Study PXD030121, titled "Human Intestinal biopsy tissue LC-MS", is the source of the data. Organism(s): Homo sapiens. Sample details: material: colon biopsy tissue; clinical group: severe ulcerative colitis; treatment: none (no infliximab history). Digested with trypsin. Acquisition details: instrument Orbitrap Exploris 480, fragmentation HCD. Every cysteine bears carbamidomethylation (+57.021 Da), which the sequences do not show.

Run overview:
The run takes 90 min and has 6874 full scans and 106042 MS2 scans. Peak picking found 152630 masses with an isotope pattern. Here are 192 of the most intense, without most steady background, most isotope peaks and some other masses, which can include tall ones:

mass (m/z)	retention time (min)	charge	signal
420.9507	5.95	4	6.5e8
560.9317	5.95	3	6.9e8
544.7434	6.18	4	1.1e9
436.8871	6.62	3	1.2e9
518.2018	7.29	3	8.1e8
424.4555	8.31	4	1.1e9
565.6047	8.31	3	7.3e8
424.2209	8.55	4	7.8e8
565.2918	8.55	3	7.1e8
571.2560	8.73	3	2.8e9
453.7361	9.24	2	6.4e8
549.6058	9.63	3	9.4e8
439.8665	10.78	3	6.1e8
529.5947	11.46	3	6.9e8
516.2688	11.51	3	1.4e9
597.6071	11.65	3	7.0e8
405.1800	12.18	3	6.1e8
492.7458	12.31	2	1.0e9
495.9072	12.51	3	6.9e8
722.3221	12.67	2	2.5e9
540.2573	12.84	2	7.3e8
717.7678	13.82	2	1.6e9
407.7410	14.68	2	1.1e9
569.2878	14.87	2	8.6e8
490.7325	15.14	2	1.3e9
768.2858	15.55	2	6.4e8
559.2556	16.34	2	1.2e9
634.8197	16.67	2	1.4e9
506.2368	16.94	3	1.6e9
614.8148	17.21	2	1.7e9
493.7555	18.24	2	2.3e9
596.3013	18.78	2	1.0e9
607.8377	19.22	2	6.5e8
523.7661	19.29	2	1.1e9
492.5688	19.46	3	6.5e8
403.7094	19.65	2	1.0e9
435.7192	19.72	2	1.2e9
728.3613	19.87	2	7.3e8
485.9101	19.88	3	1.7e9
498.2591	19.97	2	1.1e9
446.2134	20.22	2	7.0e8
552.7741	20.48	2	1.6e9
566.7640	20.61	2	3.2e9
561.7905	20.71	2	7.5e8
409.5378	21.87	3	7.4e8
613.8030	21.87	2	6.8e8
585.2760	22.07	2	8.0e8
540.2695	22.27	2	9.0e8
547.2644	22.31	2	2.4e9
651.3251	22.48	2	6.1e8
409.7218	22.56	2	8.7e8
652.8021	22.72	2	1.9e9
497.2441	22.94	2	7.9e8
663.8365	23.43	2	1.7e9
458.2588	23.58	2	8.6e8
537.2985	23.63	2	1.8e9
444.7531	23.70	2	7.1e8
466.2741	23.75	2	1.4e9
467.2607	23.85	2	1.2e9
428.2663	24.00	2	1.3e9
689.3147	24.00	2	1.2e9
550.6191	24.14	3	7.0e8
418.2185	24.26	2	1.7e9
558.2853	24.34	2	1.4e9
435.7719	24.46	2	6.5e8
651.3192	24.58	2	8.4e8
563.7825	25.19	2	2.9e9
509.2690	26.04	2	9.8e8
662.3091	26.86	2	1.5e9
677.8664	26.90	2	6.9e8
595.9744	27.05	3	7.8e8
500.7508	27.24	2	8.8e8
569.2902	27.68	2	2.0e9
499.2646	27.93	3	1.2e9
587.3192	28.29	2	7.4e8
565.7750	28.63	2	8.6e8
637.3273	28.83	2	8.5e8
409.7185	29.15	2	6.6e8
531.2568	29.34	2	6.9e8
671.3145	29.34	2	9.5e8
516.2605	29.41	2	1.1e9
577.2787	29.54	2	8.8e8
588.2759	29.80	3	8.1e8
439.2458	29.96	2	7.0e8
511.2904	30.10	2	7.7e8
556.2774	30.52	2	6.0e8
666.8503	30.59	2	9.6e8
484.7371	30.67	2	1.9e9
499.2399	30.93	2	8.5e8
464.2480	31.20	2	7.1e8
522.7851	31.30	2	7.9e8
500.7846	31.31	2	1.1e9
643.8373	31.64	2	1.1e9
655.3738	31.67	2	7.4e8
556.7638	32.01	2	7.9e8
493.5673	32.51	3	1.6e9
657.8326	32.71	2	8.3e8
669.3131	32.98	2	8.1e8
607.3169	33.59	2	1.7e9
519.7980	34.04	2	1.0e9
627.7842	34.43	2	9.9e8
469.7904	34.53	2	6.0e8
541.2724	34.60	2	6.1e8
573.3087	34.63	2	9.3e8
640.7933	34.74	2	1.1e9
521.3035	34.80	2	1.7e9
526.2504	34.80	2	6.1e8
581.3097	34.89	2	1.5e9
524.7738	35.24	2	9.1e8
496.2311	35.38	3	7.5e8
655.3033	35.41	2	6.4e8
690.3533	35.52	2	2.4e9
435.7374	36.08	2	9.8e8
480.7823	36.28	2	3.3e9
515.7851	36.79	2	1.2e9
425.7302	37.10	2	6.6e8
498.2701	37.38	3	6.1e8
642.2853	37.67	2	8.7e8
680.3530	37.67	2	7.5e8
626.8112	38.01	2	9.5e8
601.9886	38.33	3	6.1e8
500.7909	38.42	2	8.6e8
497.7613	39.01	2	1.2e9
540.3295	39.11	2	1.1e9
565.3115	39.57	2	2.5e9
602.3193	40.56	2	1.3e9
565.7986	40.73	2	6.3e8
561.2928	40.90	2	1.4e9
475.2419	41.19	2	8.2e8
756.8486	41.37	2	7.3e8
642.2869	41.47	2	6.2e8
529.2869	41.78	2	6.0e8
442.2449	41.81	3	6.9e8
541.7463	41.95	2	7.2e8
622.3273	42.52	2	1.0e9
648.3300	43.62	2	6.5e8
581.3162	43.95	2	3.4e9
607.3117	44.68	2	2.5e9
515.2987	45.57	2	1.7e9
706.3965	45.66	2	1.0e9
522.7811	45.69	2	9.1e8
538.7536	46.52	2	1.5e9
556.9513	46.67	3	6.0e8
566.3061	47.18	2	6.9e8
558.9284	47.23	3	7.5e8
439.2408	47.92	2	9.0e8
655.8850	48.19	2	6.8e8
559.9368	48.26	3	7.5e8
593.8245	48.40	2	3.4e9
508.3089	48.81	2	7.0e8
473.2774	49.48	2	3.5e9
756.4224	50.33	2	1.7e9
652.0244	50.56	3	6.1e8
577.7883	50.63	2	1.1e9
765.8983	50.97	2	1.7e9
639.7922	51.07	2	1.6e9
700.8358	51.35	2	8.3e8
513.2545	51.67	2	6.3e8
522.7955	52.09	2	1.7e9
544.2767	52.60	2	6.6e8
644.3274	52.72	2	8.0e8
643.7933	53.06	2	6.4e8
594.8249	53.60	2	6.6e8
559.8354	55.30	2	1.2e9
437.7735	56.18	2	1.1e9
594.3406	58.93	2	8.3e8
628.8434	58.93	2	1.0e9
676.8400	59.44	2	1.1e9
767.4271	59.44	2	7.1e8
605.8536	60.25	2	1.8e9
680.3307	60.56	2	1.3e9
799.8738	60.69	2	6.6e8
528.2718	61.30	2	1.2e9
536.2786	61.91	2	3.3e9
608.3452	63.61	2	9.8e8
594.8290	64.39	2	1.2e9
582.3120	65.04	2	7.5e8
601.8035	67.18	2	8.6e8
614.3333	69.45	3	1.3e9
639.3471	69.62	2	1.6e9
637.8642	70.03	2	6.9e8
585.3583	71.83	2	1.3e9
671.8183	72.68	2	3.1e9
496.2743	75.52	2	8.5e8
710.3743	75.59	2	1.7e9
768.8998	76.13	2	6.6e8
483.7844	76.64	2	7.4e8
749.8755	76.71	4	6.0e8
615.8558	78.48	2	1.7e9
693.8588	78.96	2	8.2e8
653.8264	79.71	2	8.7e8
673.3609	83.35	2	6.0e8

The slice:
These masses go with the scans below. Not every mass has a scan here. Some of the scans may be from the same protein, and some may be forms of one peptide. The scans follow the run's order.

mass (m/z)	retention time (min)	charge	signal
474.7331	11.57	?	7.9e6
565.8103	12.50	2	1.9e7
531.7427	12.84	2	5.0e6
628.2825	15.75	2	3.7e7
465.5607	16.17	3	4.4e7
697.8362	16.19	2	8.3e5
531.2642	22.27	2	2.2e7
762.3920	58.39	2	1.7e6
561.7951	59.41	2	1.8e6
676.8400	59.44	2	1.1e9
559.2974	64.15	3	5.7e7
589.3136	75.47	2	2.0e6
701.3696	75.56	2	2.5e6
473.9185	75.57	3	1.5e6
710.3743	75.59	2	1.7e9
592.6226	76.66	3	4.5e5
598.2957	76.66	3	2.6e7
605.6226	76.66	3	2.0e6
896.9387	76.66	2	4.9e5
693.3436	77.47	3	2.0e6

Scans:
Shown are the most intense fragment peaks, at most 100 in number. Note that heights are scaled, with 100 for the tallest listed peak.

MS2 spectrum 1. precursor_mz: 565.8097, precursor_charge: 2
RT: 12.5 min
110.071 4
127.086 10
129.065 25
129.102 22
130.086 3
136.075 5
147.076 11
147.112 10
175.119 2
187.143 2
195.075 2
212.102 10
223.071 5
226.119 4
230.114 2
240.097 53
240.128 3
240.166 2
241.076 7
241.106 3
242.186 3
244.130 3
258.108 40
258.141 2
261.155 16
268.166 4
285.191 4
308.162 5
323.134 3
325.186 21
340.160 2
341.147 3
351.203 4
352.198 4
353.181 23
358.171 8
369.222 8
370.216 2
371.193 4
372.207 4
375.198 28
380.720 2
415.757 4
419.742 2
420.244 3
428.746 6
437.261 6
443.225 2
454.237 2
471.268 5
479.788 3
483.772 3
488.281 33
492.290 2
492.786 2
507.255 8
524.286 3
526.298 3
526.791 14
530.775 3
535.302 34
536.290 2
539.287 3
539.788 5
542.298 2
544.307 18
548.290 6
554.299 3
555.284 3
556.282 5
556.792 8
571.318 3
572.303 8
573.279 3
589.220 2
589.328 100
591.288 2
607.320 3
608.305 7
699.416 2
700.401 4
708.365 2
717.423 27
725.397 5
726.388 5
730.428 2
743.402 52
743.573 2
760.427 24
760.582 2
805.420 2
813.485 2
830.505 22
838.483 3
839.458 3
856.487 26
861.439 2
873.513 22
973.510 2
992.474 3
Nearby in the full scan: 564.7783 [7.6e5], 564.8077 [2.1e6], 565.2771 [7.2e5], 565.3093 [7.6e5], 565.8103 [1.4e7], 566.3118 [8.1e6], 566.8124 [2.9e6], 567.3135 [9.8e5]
Ranking: {"EQIK(carb)TLNNK": "90%"}
Identified fragments: 589.328 y5 | 240.097 b2-H2O | 743.402 y6-NH3 | 258.108 b2 | 488.281 y4 | 375.198 y3 | 856.487 y7-NH3 | 760.427 y6 | 353.181 b3-H2O | 873.513 y7 | 129.102 y1-H2O | 261.155 y2 | 147.112 y1 | 572.303 y5-NH3 | 358.171 y3-NH3 | 437.261 y7++ | 428.746 y7-NH3++ | 372.207 y6-NH3++ | 371.193 b3 | 285.191 internal IK(carb) | 571.318 y5-H2O | 244.130 y2-NH3 | 524.286 b4-H2O | 130.086 y1-NH3 | 230.114 a2 | 443.225 internal TLNN | 380.720 y6++

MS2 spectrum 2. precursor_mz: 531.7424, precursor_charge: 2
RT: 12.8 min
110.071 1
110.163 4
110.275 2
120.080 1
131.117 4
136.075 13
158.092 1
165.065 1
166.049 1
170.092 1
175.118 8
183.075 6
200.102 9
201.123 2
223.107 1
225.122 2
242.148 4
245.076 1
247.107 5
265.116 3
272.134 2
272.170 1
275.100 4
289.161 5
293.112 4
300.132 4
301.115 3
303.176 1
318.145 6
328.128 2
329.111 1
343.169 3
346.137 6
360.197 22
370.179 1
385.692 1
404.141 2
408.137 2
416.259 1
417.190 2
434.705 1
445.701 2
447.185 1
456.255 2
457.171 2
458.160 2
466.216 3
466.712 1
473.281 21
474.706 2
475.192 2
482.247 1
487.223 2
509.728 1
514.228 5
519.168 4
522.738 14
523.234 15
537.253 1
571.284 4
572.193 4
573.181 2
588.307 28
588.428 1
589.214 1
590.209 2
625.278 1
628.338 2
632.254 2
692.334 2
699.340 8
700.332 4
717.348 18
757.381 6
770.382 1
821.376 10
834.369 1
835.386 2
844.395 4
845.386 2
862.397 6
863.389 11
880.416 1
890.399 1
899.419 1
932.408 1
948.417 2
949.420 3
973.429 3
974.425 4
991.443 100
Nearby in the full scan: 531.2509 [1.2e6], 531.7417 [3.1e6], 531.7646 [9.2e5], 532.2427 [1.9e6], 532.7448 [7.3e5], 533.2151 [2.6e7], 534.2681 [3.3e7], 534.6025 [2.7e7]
Ranking: {"AQ(-nh3)YEDIANR": "75%", "other": "25%"}
Identified fragments: 991.443 y8 | 588.307 y5 | 360.197 y3 | 473.281 y4 | 717.348 y6 | 523.234 p-NH3++ | 522.738 p-H2O++ | 136.075 imm. Y | 863.389 y7-NH3 | 175.118 y1 | 699.340 y6-H2O | 862.397 y7-H2O | 318.145 a3 | 346.137 b3 | 183.075 b2 | 289.161 y2 | 247.107 internal Q(-nh3)Y-CO | 571.284 y5-NH3 | 572.193 b5-H2O | 974.425 y8-NH3 | 519.168 internal Q(-nh3)YED | 275.100 internal Q(-nh3)Y | 293.112 internal YE | 973.429 y8-H2O | 343.169 y3-NH3 | 265.116 internal YE-CO | 573.181 b5-NH3 | 456.255 y4-NH3 | 272.134 y2-NH3 | 404.141 internal Q(-nh3)YE | 487.223 y8-H2O++ | 328.128 b3-H2O | 457.171 b4-H2O | 590.209 b5 | 408.137 internal YED | 458.160 b4-NH3 | 245.076 internal ED | 166.049 b2-NH3 | 880.416 y7 | 329.111 b3-NH3 | 165.065 b2-H2O | 158.092 y1-NH3

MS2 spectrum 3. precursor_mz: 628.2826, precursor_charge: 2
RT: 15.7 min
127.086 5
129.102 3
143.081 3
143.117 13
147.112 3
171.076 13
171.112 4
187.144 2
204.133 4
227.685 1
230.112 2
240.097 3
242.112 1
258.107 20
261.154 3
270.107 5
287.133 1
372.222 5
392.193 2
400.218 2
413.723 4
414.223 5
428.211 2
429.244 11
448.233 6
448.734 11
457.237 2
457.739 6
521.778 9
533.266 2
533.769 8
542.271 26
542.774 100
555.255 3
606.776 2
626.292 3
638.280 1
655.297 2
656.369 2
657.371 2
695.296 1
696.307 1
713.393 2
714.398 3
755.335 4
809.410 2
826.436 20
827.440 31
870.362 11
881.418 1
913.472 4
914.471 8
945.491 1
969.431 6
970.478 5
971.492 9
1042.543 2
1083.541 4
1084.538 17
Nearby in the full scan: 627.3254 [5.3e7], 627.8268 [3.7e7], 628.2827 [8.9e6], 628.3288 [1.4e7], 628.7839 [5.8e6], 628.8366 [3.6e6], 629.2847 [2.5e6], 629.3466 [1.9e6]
Ranking: {"K(carb)DVDEAYMNK": "40%", "other": "60%"}
Identified fragments: 870.362 y7 | 969.431 y8 | 270.107 b2-NH3 | 755.335 y6 | 626.292 y5 | 129.102 y1-H2O | 147.112 y1 | 261.154 y2 | 555.255 y4 | 392.193 y3 | 287.133 b2

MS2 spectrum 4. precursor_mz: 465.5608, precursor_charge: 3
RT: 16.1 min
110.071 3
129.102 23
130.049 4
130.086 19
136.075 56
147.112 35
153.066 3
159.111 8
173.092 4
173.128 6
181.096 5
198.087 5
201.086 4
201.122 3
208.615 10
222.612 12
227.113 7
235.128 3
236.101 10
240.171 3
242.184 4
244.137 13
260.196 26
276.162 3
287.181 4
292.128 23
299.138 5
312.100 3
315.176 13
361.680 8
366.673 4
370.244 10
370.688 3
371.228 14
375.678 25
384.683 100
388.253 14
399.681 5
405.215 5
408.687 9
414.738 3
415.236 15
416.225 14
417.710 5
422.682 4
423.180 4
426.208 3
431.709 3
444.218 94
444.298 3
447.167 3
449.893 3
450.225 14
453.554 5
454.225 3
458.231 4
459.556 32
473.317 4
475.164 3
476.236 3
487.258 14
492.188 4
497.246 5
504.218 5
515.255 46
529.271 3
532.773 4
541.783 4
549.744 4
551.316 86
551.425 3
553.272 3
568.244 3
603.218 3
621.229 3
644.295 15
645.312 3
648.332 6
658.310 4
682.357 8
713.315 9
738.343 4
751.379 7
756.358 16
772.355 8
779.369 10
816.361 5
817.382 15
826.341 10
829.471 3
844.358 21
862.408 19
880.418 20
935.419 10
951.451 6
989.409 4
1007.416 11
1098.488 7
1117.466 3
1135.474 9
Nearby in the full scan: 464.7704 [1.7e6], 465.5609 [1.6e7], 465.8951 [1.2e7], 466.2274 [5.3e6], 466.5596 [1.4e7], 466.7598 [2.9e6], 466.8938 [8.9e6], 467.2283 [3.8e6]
Ranking: {"SRAEAES(-h2o)MYQIK": "90%"}
Identified fragments: 444.218 b4 | 551.316 y4 | 136.075 imm. Y | 515.255 b5 | 147.112 y1 | 459.556 p-H2O+++ | 260.196 y2 | 292.128 internal YQ | 129.102 y1-H2O | 844.358 b8 | 880.418 y7 | 130.086 y1-NH3 | 862.408 y7-H2O | 644.295 b6 | 487.258 a5 | 371.228 y3-NH3 | 416.225 a4 | 388.253 y3 | 244.137 b2 | 315.176 b3 | 222.612 b4++ | 1007.416 b9 | 370.244 y3-H2O | 826.341 b8-H2O | 713.315 b7 | 1135.474 b10 | 682.357 y5 | 227.113 b2-NH3 | 751.379 y6 | 951.451 y8 | 504.218 b9++ | 497.246 b5-H2O | 405.215 internal YQI | 816.361 a8 | 989.409 b9-H2O | 201.086 internal AE | 287.181 a3 | 492.188 internal S(-h2o)MYQ | 242.184 y2-H2O | 422.682 b8++ | 173.092 internal AE-CO | 431.709 y7-H2O++ | 568.244 b10++ | 476.236 y8++ | 1117.466 b10-H2O | 645.312 y11-H2O++ | 426.208 b4-H2O | 276.162 y4++

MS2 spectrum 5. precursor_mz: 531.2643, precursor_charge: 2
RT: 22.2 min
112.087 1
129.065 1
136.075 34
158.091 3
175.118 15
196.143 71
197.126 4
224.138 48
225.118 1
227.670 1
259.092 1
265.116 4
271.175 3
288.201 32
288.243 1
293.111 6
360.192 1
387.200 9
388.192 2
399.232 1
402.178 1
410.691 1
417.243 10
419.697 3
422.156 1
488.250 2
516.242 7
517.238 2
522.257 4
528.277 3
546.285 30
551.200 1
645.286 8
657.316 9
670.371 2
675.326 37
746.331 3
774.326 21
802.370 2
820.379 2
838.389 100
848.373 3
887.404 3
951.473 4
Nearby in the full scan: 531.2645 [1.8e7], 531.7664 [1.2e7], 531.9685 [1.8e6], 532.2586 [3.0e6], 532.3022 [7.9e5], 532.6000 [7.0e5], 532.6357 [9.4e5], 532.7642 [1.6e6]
Ranking: unknown

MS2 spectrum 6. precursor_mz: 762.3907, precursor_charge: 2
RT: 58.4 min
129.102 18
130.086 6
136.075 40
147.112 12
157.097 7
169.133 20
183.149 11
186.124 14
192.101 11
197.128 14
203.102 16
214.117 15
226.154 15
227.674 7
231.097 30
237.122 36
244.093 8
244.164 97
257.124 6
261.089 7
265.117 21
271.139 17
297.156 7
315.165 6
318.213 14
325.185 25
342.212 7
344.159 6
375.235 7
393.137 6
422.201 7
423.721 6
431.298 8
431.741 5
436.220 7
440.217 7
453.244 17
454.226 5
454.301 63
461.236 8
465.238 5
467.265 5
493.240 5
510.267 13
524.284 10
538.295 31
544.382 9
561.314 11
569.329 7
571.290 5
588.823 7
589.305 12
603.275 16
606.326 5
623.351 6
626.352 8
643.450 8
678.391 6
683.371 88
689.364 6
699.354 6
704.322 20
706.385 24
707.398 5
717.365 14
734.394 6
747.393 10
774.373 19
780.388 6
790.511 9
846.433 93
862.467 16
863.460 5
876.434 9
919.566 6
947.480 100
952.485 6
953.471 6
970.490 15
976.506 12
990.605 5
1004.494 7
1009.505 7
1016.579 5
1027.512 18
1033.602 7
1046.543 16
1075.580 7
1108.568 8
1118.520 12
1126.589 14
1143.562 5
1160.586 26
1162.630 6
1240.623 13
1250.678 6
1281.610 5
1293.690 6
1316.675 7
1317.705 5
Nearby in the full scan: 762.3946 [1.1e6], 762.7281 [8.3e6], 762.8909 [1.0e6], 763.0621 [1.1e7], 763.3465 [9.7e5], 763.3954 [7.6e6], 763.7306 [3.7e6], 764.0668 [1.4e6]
Ranking: {"TEMENEFVLIK(carb)K": "40%", "other": "60%"}
Identified fragments: 231.097 b2 | 129.102 y1-H2O | 203.102 a2 | 318.213 y2 | 147.112 y1 | 790.511 y6 | 544.382 y4 | 431.298 y3 | 643.450 y5 | 1033.602 y8 | 1162.630 y9 | 1293.690 y10 | 130.086 y1-NH3 | 919.566 y7 | 1016.579 y8-NH3

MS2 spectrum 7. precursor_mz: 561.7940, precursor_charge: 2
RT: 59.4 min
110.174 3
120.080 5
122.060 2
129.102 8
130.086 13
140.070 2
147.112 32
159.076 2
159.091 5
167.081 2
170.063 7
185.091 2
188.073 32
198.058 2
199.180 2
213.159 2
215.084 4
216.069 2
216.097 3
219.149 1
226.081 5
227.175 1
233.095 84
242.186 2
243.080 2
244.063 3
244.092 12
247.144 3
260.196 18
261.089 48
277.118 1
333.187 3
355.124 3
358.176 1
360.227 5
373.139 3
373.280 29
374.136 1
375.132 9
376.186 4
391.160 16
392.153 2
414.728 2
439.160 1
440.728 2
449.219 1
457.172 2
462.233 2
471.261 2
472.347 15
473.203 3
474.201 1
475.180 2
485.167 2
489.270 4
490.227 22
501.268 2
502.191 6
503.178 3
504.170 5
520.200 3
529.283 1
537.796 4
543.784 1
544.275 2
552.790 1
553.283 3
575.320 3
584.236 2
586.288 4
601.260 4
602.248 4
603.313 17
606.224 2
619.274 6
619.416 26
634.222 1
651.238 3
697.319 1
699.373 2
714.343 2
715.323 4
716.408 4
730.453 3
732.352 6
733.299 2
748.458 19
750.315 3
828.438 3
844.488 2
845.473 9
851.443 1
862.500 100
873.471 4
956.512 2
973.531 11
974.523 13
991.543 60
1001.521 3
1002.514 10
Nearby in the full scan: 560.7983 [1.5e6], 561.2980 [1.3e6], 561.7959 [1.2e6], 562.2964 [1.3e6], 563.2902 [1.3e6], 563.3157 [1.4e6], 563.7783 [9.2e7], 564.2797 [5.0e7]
Ranking: {"MENEFVLIK": "99%"}
Identified fragments: 862.500 y7 | 233.095 a2 | 991.543 y8 | 261.089 b2 | 147.112 y1 | 373.280 y3 | 619.416 y5 | 490.227 internal NEFV | 748.458 y6 | 260.196 y2 | 391.160 internal NEF | 472.347 y4 | 130.086 y1-NH3 | 974.523 y8-NH3 | 244.092 internal EN | 973.531 y8-H2O | 845.473 y7-NH3 | 375.132 b3 | 129.102 y1-H2O | 120.080 imm. F | 360.227 internal FVL | 226.081 internal EN-H2O | 504.170 b4 | 489.270 internal EFVL | 376.186 internal EFV | 750.315 b6 | 520.200 internal ENEF | 730.453 y6-H2O | 553.283 p-NH3++ | 651.238 b5 | 247.144 internal FV | 216.097 internal EN-CO | 243.080 b2-H2O | 199.180 internal LI-CO | 844.488 y7-H2O | 213.159 internal VL | 242.186 y2-H2O | 358.176 internal EFV-H2O | 219.149 internal FV-CO | 277.118 internal EF | 227.175 internal LI | 552.790 p-H2O++

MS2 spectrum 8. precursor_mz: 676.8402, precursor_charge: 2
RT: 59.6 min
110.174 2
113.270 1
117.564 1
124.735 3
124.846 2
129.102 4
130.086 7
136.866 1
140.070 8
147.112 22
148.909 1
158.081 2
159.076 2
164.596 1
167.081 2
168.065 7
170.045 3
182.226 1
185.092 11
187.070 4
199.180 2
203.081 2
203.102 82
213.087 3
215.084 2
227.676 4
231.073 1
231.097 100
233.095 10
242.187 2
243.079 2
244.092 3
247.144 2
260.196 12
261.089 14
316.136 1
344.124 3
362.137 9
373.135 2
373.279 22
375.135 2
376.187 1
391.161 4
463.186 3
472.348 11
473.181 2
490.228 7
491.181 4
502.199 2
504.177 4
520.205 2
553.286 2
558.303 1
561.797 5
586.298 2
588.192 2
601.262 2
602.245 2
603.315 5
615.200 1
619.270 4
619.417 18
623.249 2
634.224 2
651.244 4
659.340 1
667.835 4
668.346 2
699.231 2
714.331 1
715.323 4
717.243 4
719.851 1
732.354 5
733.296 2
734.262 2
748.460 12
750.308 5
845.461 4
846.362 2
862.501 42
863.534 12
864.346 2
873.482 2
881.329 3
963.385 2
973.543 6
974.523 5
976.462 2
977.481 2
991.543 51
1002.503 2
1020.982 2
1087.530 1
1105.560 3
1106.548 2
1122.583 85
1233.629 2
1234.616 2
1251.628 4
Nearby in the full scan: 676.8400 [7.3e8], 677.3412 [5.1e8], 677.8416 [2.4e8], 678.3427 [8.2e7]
Relative to scan 7, the neutral mass is about 230.09 Da heavier. The peaks in common include scan 7's y1, y2, y3, y4, y5, y6, y7 and y8. Shifted by that mass: that scan's b2 to 491.181 (b4 here), b4 to 734.262 (b6 here), b5 to 881.329 (b7 here).
Ranking: {"TEMENEFVLIK": "99%"}
Identified fragments: 231.097 b2 | 1122.583 y9 | 203.102 a2 | 991.543 y8 | 862.501 y7 | 147.112 y1 | 373.279 y3 | 619.417 y5 | 261.089 internal EM | 748.460 y6 | 260.196 y2 | 472.348 y4 | 233.095 internal EM-CO | 362.137 b3 | 130.086 y1-NH3 | 490.228 internal NEFV | 973.543 y8-H2O | 561.797 y9++ | 974.523 y8-NH3 | 667.835 p-H2O++ | 391.161 internal NEF | 717.243 b6-NH3 | 1251.628 y10 | 129.102 y1-H2O | 504.177 internal EMEN | 491.181 b4 | 344.124 b3-H2O | 213.087 b2-H2O | 244.092 internal EN | 1105.560 y9-NH3 | 881.329 b7 | 463.186 a4 | 963.385 b8-NH3 | 243.079 internal EM-H2O | 242.187 y2-H2O | 375.135 internal MEN | 520.205 internal ENEF | 588.192 b5-NH3 | 553.286 y9-NH3++ | 247.144 internal FV | 1233.629 y10-H2O | 373.135 internal ENE | 734.262 b6 | 376.187 internal EFV

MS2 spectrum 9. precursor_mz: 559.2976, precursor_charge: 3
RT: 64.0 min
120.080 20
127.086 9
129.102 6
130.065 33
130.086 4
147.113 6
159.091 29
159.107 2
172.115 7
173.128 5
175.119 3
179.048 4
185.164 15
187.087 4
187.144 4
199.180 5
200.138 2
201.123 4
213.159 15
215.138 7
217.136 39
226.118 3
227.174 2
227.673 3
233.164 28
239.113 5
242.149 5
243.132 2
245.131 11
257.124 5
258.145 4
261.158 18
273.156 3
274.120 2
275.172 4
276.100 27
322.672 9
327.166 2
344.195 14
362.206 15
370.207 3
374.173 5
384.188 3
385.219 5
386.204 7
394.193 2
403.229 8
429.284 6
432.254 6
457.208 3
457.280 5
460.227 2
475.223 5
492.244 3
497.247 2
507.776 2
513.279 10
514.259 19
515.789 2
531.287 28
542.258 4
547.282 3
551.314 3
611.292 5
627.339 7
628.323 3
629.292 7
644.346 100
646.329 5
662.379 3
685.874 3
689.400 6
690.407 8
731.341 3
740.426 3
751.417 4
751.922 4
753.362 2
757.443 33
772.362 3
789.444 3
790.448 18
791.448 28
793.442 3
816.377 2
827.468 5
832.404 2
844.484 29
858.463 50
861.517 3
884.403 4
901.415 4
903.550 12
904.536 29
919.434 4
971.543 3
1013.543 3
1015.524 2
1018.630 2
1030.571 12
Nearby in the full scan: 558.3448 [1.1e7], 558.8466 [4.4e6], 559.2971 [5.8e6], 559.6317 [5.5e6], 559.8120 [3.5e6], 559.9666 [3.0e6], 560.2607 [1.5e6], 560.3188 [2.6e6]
Ranking: {"MLETK(carb)WSLLQQQK": "90%"}
Identified fragments: 217.136 a2 | 757.443 y6 | 159.091 imm. W | 844.484 y7 | 531.287 y4 | 514.259 y4-NH3 | 1030.571 y8 | 245.131 b2 | 513.279 y4-H2O | 403.229 y3 | 386.204 y3-NH3 | 629.292 b5-NH3 | 627.339 y5-NH3 | 129.102 y1-H2O | 147.113 y1 | 385.219 y3-H2O | 827.468 y7-NH3 | 475.223 b4 | 646.329 b5 | 374.173 b3 | 258.145 y2-NH3 | 901.415 b7-H2O | 919.434 b7 | 130.086 y1-NH3 | 275.172 y2 | 628.323 b5-H2O | 457.208 b4-H2O | 1013.543 y8-NH3 | 740.426 y6-NH3 | 370.207 internal LQQ | 460.227 b7++ | 515.789 y8++ | 832.404 b6

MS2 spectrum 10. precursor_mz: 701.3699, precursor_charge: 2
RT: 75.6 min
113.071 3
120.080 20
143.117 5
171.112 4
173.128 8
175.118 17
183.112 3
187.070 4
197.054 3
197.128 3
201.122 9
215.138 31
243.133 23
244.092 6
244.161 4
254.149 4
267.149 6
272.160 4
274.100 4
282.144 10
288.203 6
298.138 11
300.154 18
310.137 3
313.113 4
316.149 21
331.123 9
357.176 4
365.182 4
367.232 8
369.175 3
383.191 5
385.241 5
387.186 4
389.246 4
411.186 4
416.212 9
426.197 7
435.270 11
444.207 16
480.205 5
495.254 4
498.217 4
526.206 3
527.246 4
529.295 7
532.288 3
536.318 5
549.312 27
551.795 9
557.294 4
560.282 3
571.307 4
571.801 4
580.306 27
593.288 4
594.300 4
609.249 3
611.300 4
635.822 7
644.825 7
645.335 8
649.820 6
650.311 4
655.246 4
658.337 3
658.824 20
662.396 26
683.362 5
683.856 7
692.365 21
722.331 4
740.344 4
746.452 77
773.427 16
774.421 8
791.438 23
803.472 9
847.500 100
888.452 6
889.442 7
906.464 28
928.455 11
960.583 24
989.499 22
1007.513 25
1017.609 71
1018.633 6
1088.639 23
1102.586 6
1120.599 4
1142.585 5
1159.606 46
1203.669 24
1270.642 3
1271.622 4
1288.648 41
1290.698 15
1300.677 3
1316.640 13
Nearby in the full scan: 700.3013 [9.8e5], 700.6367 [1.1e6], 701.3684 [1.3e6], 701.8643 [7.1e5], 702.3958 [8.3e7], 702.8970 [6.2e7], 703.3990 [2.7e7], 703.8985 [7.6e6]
Ranking: {"LEGLT(-h2o)DEINFLR": "85%", "other": "15%"}
Identified fragments: 1159.606 y10 | 1288.648 y11 | 215.138 a2 | 906.464 y7 | 549.312 y4 | 580.306 y10++ | 662.396 y5 | 791.438 y6 | 243.133 b2 | 989.499 y8 | 692.365 p-H2O++ | 120.080 imm. F | 300.154 b3 | 175.118 y1 | 773.427 y6-H2O | 435.270 y3 | 282.144 b3-H2O | 551.795 y9++ | 644.825 y11++ | 635.822 y11-H2O++ | 889.442 y7-NH3 | 288.203 y2 | 888.452 y7-H2O | 1102.586 y9 | 1142.585 y10-NH3 | 143.117 internal GL-CO | 383.191 internal EGLT(-h2o) | 611.300 b6 | 187.070 internal EG | 571.307 y10-H2O++ | 495.254 y8++ | 357.176 internal EIN | 740.344 b7 | 1271.622 y11-NH3 | 254.149 internal GLT(-h2o) | 722.331 b7-H2O | 171.112 internal GL | 593.288 b6-H2O | 272.160 a3 | 369.175 internal GLT(-h2o)D | 1270.642 y11-H2O | 532.288 y4-NH3 | 197.128 internal LT(-h2o)

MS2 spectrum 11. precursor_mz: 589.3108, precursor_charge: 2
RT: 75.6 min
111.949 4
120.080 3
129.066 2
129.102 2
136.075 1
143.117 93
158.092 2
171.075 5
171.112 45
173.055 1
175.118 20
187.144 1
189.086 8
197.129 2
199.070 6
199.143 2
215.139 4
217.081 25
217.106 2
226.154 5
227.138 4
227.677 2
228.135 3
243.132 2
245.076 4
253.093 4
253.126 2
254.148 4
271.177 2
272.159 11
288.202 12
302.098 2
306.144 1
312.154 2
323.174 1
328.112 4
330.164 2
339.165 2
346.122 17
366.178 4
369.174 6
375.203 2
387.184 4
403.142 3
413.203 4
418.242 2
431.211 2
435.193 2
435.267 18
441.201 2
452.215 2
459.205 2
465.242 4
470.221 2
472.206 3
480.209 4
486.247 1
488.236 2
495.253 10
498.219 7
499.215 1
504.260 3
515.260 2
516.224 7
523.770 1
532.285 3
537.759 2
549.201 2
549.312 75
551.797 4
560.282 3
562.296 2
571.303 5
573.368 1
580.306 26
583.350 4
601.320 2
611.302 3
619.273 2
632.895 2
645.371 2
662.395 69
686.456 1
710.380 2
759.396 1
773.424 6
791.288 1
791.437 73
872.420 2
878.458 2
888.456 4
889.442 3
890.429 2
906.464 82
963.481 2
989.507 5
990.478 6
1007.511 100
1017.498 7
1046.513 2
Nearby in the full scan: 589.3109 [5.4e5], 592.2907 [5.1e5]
Relative to scan 10, the neutral mass is about 224.12 Da lighter. The peaks in common include that scan's y1, y2, y3, y4, y5, y6 and y7. Shifted by that mass: scan 10's b6 to 387.184 (b4 here), b7 to 516.224 (b5 here).
Ranking: {"GLTDEINFLR": "99%"}
Identified fragments: 1007.511 y8 | 143.117 a2 | 906.464 y7 | 549.312 y4 | 791.437 y6 | 662.395 y5 | 171.112 b2 | 580.306 p-H2O++ | 217.081 internal TD | 175.118 y1 | 435.267 y3 | 346.122 internal TDE | 288.202 y2 | 272.159 b3 | 495.253 y8-H2O++ | 189.086 internal TD-CO | 498.219 b5-H2O | 516.224 b5 | 773.424 y6-H2O | 369.174 b4-H2O | 199.070 internal TD-H2O | 990.478 y8-NH3 | 989.507 y8-H2O | 551.797 y9-H2O++ | 328.112 internal TDE-H2O | 888.456 y7-H2O | 245.076 internal DE | 215.139 internal LT | 254.148 b3-H2O | 387.184 b4 | 611.302 b6-H2O | 532.285 y4-NH3 | 889.442 y7-NH3 | 228.135 internal IN | 504.260 y8++ | 120.080 imm. F | 488.236 a5 | 271.177 y2-NH3 | 312.154 internal LTD-H2O | 197.129 internal LT-H2O | 243.132 internal EI | 375.203 internal INF | 330.164 internal LTD | 645.371 y5-NH3 | 418.242 y3-NH3 | 158.092 y1-NH3 | 459.205 internal LTDE | 890.429 b8 | 187.144 internal LT-CO

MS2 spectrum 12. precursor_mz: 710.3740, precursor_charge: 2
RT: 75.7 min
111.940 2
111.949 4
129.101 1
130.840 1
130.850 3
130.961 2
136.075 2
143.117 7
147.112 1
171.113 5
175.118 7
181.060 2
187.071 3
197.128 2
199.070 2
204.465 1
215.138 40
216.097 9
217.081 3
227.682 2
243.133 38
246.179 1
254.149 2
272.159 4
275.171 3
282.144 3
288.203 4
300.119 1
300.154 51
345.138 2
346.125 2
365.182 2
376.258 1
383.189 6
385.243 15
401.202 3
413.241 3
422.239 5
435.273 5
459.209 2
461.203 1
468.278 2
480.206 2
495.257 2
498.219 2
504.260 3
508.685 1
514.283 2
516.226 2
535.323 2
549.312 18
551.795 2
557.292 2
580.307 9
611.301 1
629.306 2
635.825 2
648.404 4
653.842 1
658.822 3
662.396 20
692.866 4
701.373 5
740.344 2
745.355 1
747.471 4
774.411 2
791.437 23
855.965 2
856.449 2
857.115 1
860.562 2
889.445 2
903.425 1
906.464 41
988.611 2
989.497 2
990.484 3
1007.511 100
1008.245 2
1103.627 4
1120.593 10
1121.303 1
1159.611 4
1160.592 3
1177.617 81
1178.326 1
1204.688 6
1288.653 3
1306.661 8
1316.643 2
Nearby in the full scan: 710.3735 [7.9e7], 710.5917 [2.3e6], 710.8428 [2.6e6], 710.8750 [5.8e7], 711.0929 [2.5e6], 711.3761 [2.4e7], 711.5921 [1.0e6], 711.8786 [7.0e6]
Relative to scan 10, the neutral mass is about 18.01 Da heavier. Recurring here: that scan's b3, y1, y2, y3, y4, y5, y6 and y7. Shifted by that mass, divided by the ion's charge: scan 10's b6 to 629.306, y8 to 1007.511, y8++ to 504.260, y9 to 1120.593, y10 to 1177.617.
Ranking: {"LEGLTDEINFLR": "99%"}
Identified fragments: 1007.511 y8 | 1177.617 y10 | 300.154 b3 | 906.464 y7 | 215.138 a2 | 243.133 b2 | 791.437 y6 | 662.396 y5 | 549.312 y4 | 385.243 a4 | 1120.593 y9 | 580.307 y10-H2O++ | 1306.661 y11 | 143.117 internal GL-CO | 175.118 y1 | 435.273 y3 | 701.373 p-H2O++ | 171.113 internal GL | 272.159 a3 | 1159.611 y10-H2O | 288.203 y2 | 990.484 y8-NH3 | 187.071 internal EG | 504.260 y8++ | 282.144 b3-H2O | 1288.653 y11-H2O | 1160.592 y10-NH3 | 401.202 internal EGLT | 413.241 b4 | 217.081 internal TD | 740.344 b7-H2O | 551.795 y9-H2O++ | 514.283 b5 | 346.125 internal TDE | 629.306 b6 | 495.257 y8-H2O++ | 989.497 y8-H2O | 459.209 internal LTDE | 199.070 internal TD-H2O | 889.445 y7-NH3 | 774.411 y6-NH3 | 653.842 y11++ | 611.301 b6-H2O

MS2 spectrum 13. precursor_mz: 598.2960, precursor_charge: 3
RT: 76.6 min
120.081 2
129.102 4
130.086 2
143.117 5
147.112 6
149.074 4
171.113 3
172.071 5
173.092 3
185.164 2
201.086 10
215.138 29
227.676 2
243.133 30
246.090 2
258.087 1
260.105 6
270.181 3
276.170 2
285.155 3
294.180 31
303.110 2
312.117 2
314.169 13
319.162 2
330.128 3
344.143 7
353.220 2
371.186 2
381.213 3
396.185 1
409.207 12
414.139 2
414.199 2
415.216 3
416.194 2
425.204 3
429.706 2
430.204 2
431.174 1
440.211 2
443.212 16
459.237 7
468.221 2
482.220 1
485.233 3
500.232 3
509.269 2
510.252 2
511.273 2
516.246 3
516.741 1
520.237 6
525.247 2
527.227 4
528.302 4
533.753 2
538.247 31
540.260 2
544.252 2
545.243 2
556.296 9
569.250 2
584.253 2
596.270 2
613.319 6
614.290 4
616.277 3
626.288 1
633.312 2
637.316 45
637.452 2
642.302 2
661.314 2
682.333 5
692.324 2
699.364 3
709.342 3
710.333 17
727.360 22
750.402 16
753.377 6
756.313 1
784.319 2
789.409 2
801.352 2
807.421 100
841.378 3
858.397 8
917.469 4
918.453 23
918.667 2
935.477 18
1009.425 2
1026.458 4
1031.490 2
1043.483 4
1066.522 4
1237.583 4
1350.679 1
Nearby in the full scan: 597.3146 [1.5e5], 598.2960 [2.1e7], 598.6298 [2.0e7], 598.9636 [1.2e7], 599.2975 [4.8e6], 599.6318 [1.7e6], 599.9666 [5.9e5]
Ranking: {"LEAELGNMQGLVEDFK": "99%"}
Identified fragments: 807.421 y7 | 637.316 y5 | 294.180 y2 | 538.247 y4 | 243.133 b2 | 215.138 a2 | 918.453 y8-NH3 | 727.360 b7 | 935.477 y8 | 710.333 b7-NH3 | 750.402 y6 | 443.212 b4 | 314.169 b3 | 409.207 y3 | 201.086 internal EA | 556.296 b5 | 858.397 b8 | 459.237 y8-H2O++ | 344.143 internal VED | 613.319 b6 | 260.105 internal MQ | 520.237 y4-H2O | 147.112 y1 | 143.117 internal LG-CO | 172.071 internal GN | 1026.458 b10-NH3 | 1043.483 b10 | 129.102 y1-H2O | 1066.522 y9 | 1237.583 y11 | 917.469 y8-H2O | 528.302 a5 | 171.113 internal LG | 709.342 b7-H2O | 330.128 internal EAE | 285.155 internal LGN | 425.204 b4-H2O | 699.364 a7 | 415.216 a4 | 841.378 b8-NH3 | 270.181 internal GLV | 173.092 internal EA-CO | 789.409 y7-H2O | 303.110 internal GNM | 276.170 y2-H2O | 414.199 internal ELGN | 416.194 internal LGNM | 120.081 imm. F | 319.162 y5++ | 130.086 y1-NH3 | 525.247 y9-NH3++ | 312.117 internal EAE-H2O | 246.090 internal NM | 1350.679 y12

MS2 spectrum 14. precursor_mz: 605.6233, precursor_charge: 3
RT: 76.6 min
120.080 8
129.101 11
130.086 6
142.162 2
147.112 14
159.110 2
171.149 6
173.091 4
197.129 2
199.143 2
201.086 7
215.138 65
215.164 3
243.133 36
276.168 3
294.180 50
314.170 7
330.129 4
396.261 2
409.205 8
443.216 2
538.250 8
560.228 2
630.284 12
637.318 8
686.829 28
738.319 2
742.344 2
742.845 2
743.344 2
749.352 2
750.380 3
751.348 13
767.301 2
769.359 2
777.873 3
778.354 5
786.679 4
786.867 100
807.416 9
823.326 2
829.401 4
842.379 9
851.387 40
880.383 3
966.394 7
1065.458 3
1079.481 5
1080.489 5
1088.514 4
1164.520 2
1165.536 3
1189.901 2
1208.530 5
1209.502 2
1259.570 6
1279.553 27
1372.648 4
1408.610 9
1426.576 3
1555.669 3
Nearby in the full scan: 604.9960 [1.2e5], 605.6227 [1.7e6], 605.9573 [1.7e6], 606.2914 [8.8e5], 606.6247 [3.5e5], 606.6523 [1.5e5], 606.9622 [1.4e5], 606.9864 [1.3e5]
Ranking: unidentified

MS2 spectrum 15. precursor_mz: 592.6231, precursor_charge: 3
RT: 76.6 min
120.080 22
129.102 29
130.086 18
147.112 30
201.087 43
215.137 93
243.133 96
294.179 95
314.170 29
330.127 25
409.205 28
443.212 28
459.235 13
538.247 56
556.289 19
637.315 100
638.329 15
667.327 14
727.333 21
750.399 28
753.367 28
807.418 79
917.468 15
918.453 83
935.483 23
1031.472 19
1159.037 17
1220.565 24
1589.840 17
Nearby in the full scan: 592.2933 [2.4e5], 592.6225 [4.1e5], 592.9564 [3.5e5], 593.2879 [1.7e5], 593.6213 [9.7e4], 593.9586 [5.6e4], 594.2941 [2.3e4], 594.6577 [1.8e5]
Against scan 13, this peptide measures about 17.02 Da lighter. The peaks in common include that scan's y1, y2, y3, y4, y5, y6, y7 and y8. Shifted by that mass: scan 13's y11 to 1220.565.
Ranking: {"LEAELGN(-nh3)MQGLVEDFK": "70%", "other": "30%"}
Identified fragments: 637.315 y5 | 243.133 b2 | 294.179 y2 | 215.137 a2 | 918.453 y8-NH3 | 807.418 y7 | 538.247 y4 | 201.087 internal EA | 147.112 y1 | 129.102 y1-H2O | 314.170 b3 | 443.212 b4 | 750.399 y6 | 409.205 y3 | 330.127 internal EAE | 1220.565 y11 | 935.483 y8 | 120.080 imm. F | 556.289 b5 | 130.086 y1-NH3 | 917.468 y8-H2O | 667.327 y12++ | 459.235 y8-H2O++

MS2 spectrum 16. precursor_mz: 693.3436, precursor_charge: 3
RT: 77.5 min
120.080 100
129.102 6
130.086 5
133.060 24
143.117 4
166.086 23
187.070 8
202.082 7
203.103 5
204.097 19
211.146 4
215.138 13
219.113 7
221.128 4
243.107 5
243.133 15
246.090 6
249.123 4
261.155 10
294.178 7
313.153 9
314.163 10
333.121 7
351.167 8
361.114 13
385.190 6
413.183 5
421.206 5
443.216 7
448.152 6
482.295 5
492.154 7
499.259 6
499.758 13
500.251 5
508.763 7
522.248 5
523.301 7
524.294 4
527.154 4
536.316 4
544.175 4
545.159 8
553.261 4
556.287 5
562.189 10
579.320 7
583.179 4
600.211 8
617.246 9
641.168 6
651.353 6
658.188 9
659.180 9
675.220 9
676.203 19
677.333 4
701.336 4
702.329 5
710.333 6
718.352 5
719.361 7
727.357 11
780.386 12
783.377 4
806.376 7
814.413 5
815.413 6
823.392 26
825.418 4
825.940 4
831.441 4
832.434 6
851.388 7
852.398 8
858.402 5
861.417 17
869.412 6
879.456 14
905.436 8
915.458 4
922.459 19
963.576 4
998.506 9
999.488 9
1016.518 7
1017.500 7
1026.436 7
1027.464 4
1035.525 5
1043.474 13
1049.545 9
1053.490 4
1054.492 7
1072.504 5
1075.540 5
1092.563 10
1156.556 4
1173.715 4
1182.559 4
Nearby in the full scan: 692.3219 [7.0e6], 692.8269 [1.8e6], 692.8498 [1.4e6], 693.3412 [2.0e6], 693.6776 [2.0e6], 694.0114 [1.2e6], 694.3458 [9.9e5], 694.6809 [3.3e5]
Compared with scan 13, the neutral mass is about 285.14 Da heavier. Shared peaks include scan 13's b2, b4, b5, b7, b8 and b10. Moved by the same mass: scan 13's y2 to 579.320 (y4 here), y4 to 823.392 (y6 here), y5 to 922.459 (y7 here), y7 to 1092.563 (y9 here).
Ranking: {"LEAELGNMQGLVEDFK(carb)NK": "90%"}
Identified fragments: 120.080 imm. F | 823.392 y6 | 922.459 y7 | 243.133 b2 | 215.138 a2 | 1043.474 b10 | 727.357 b7 | 1092.563 y9 | 261.155 y2 | 905.436 y7-NH3 | 1026.436 b10-NH3 | 806.376 y6-NH3 | 443.216 b4 | 579.320 y4 | 129.102 y1-H2O | 710.333 b7-NH3 | 858.402 b8 | 556.287 b5 | 1075.540 y9-NH3 | 130.086 y1-NH3 | 1156.556 b11 | 677.333 y5-NH3

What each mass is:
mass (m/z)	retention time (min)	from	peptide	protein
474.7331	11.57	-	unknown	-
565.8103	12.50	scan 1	EQIK(carb)TLNNK	KRT8 (or a close relative)
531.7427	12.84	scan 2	AQ(-nh3)YEDIANR (uncertain)	KRT8 (or a close relative), if the peptide is right
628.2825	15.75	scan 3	K(carb)DVDEAYMNK (only a guess)	KRT8 (or a close relative), if the peptide is right
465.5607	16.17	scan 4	SRAEAES(-h2o)MYQIK	KRT8 (or a close relative)
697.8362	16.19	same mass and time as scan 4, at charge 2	SRAEAES(-h2o)MYQIK	KRT8 (or a close relative)
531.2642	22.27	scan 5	unknown	-
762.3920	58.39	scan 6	TEMENEFVLIK(carb)K (only a guess)	KRT8 (or a close relative), if the peptide is right
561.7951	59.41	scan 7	MENEFVLIK	KRT8 (or a close relative)
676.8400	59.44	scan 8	TEMENEFVLIK	KRT8 (or a close relative)
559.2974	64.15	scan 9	MLETK(carb)WSLLQQQK	KRT8 (or a close relative)
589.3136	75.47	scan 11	GLTDEINFLR	KRT8 (or a close relative)
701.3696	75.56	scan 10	LEGLT(-h2o)DEINFLR	KRT8 (or a close relative)
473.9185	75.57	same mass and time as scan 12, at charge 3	LEGLTDEINFLR	KRT8 (or a close relative)
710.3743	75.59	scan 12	LEGLTDEINFLR	KRT8 (or a close relative)
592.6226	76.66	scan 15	LEAELGN(-nh3)MQGLVEDFK (uncertain)	KRT8 (or a close relative), if the peptide is right
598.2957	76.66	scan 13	LEAELGNMQGLVEDFK	KRT8 (or a close relative)
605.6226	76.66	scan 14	unknown	-
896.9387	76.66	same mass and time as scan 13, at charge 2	LEAELGNMQGLVEDFK	KRT8 (or a close relative)
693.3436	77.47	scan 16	LEAELGNMQGLVEDFK(carb)NK	KRT8 (or a close relative)

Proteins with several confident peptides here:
- Scans 1, 4, 7, 8, 9, 10, 11, 12, 13 and 16: 9 peptides of Keratin, type II cytoskeletal 8 (KRT8, P05787). These scans cover residues 93-101, 118-130, 161-178, 187-197, 214-225 and 274-285 of its 483 residues. 1 of the peptides could also come from a close relative. Scans 2, 3, 6 and 15 may belong here too.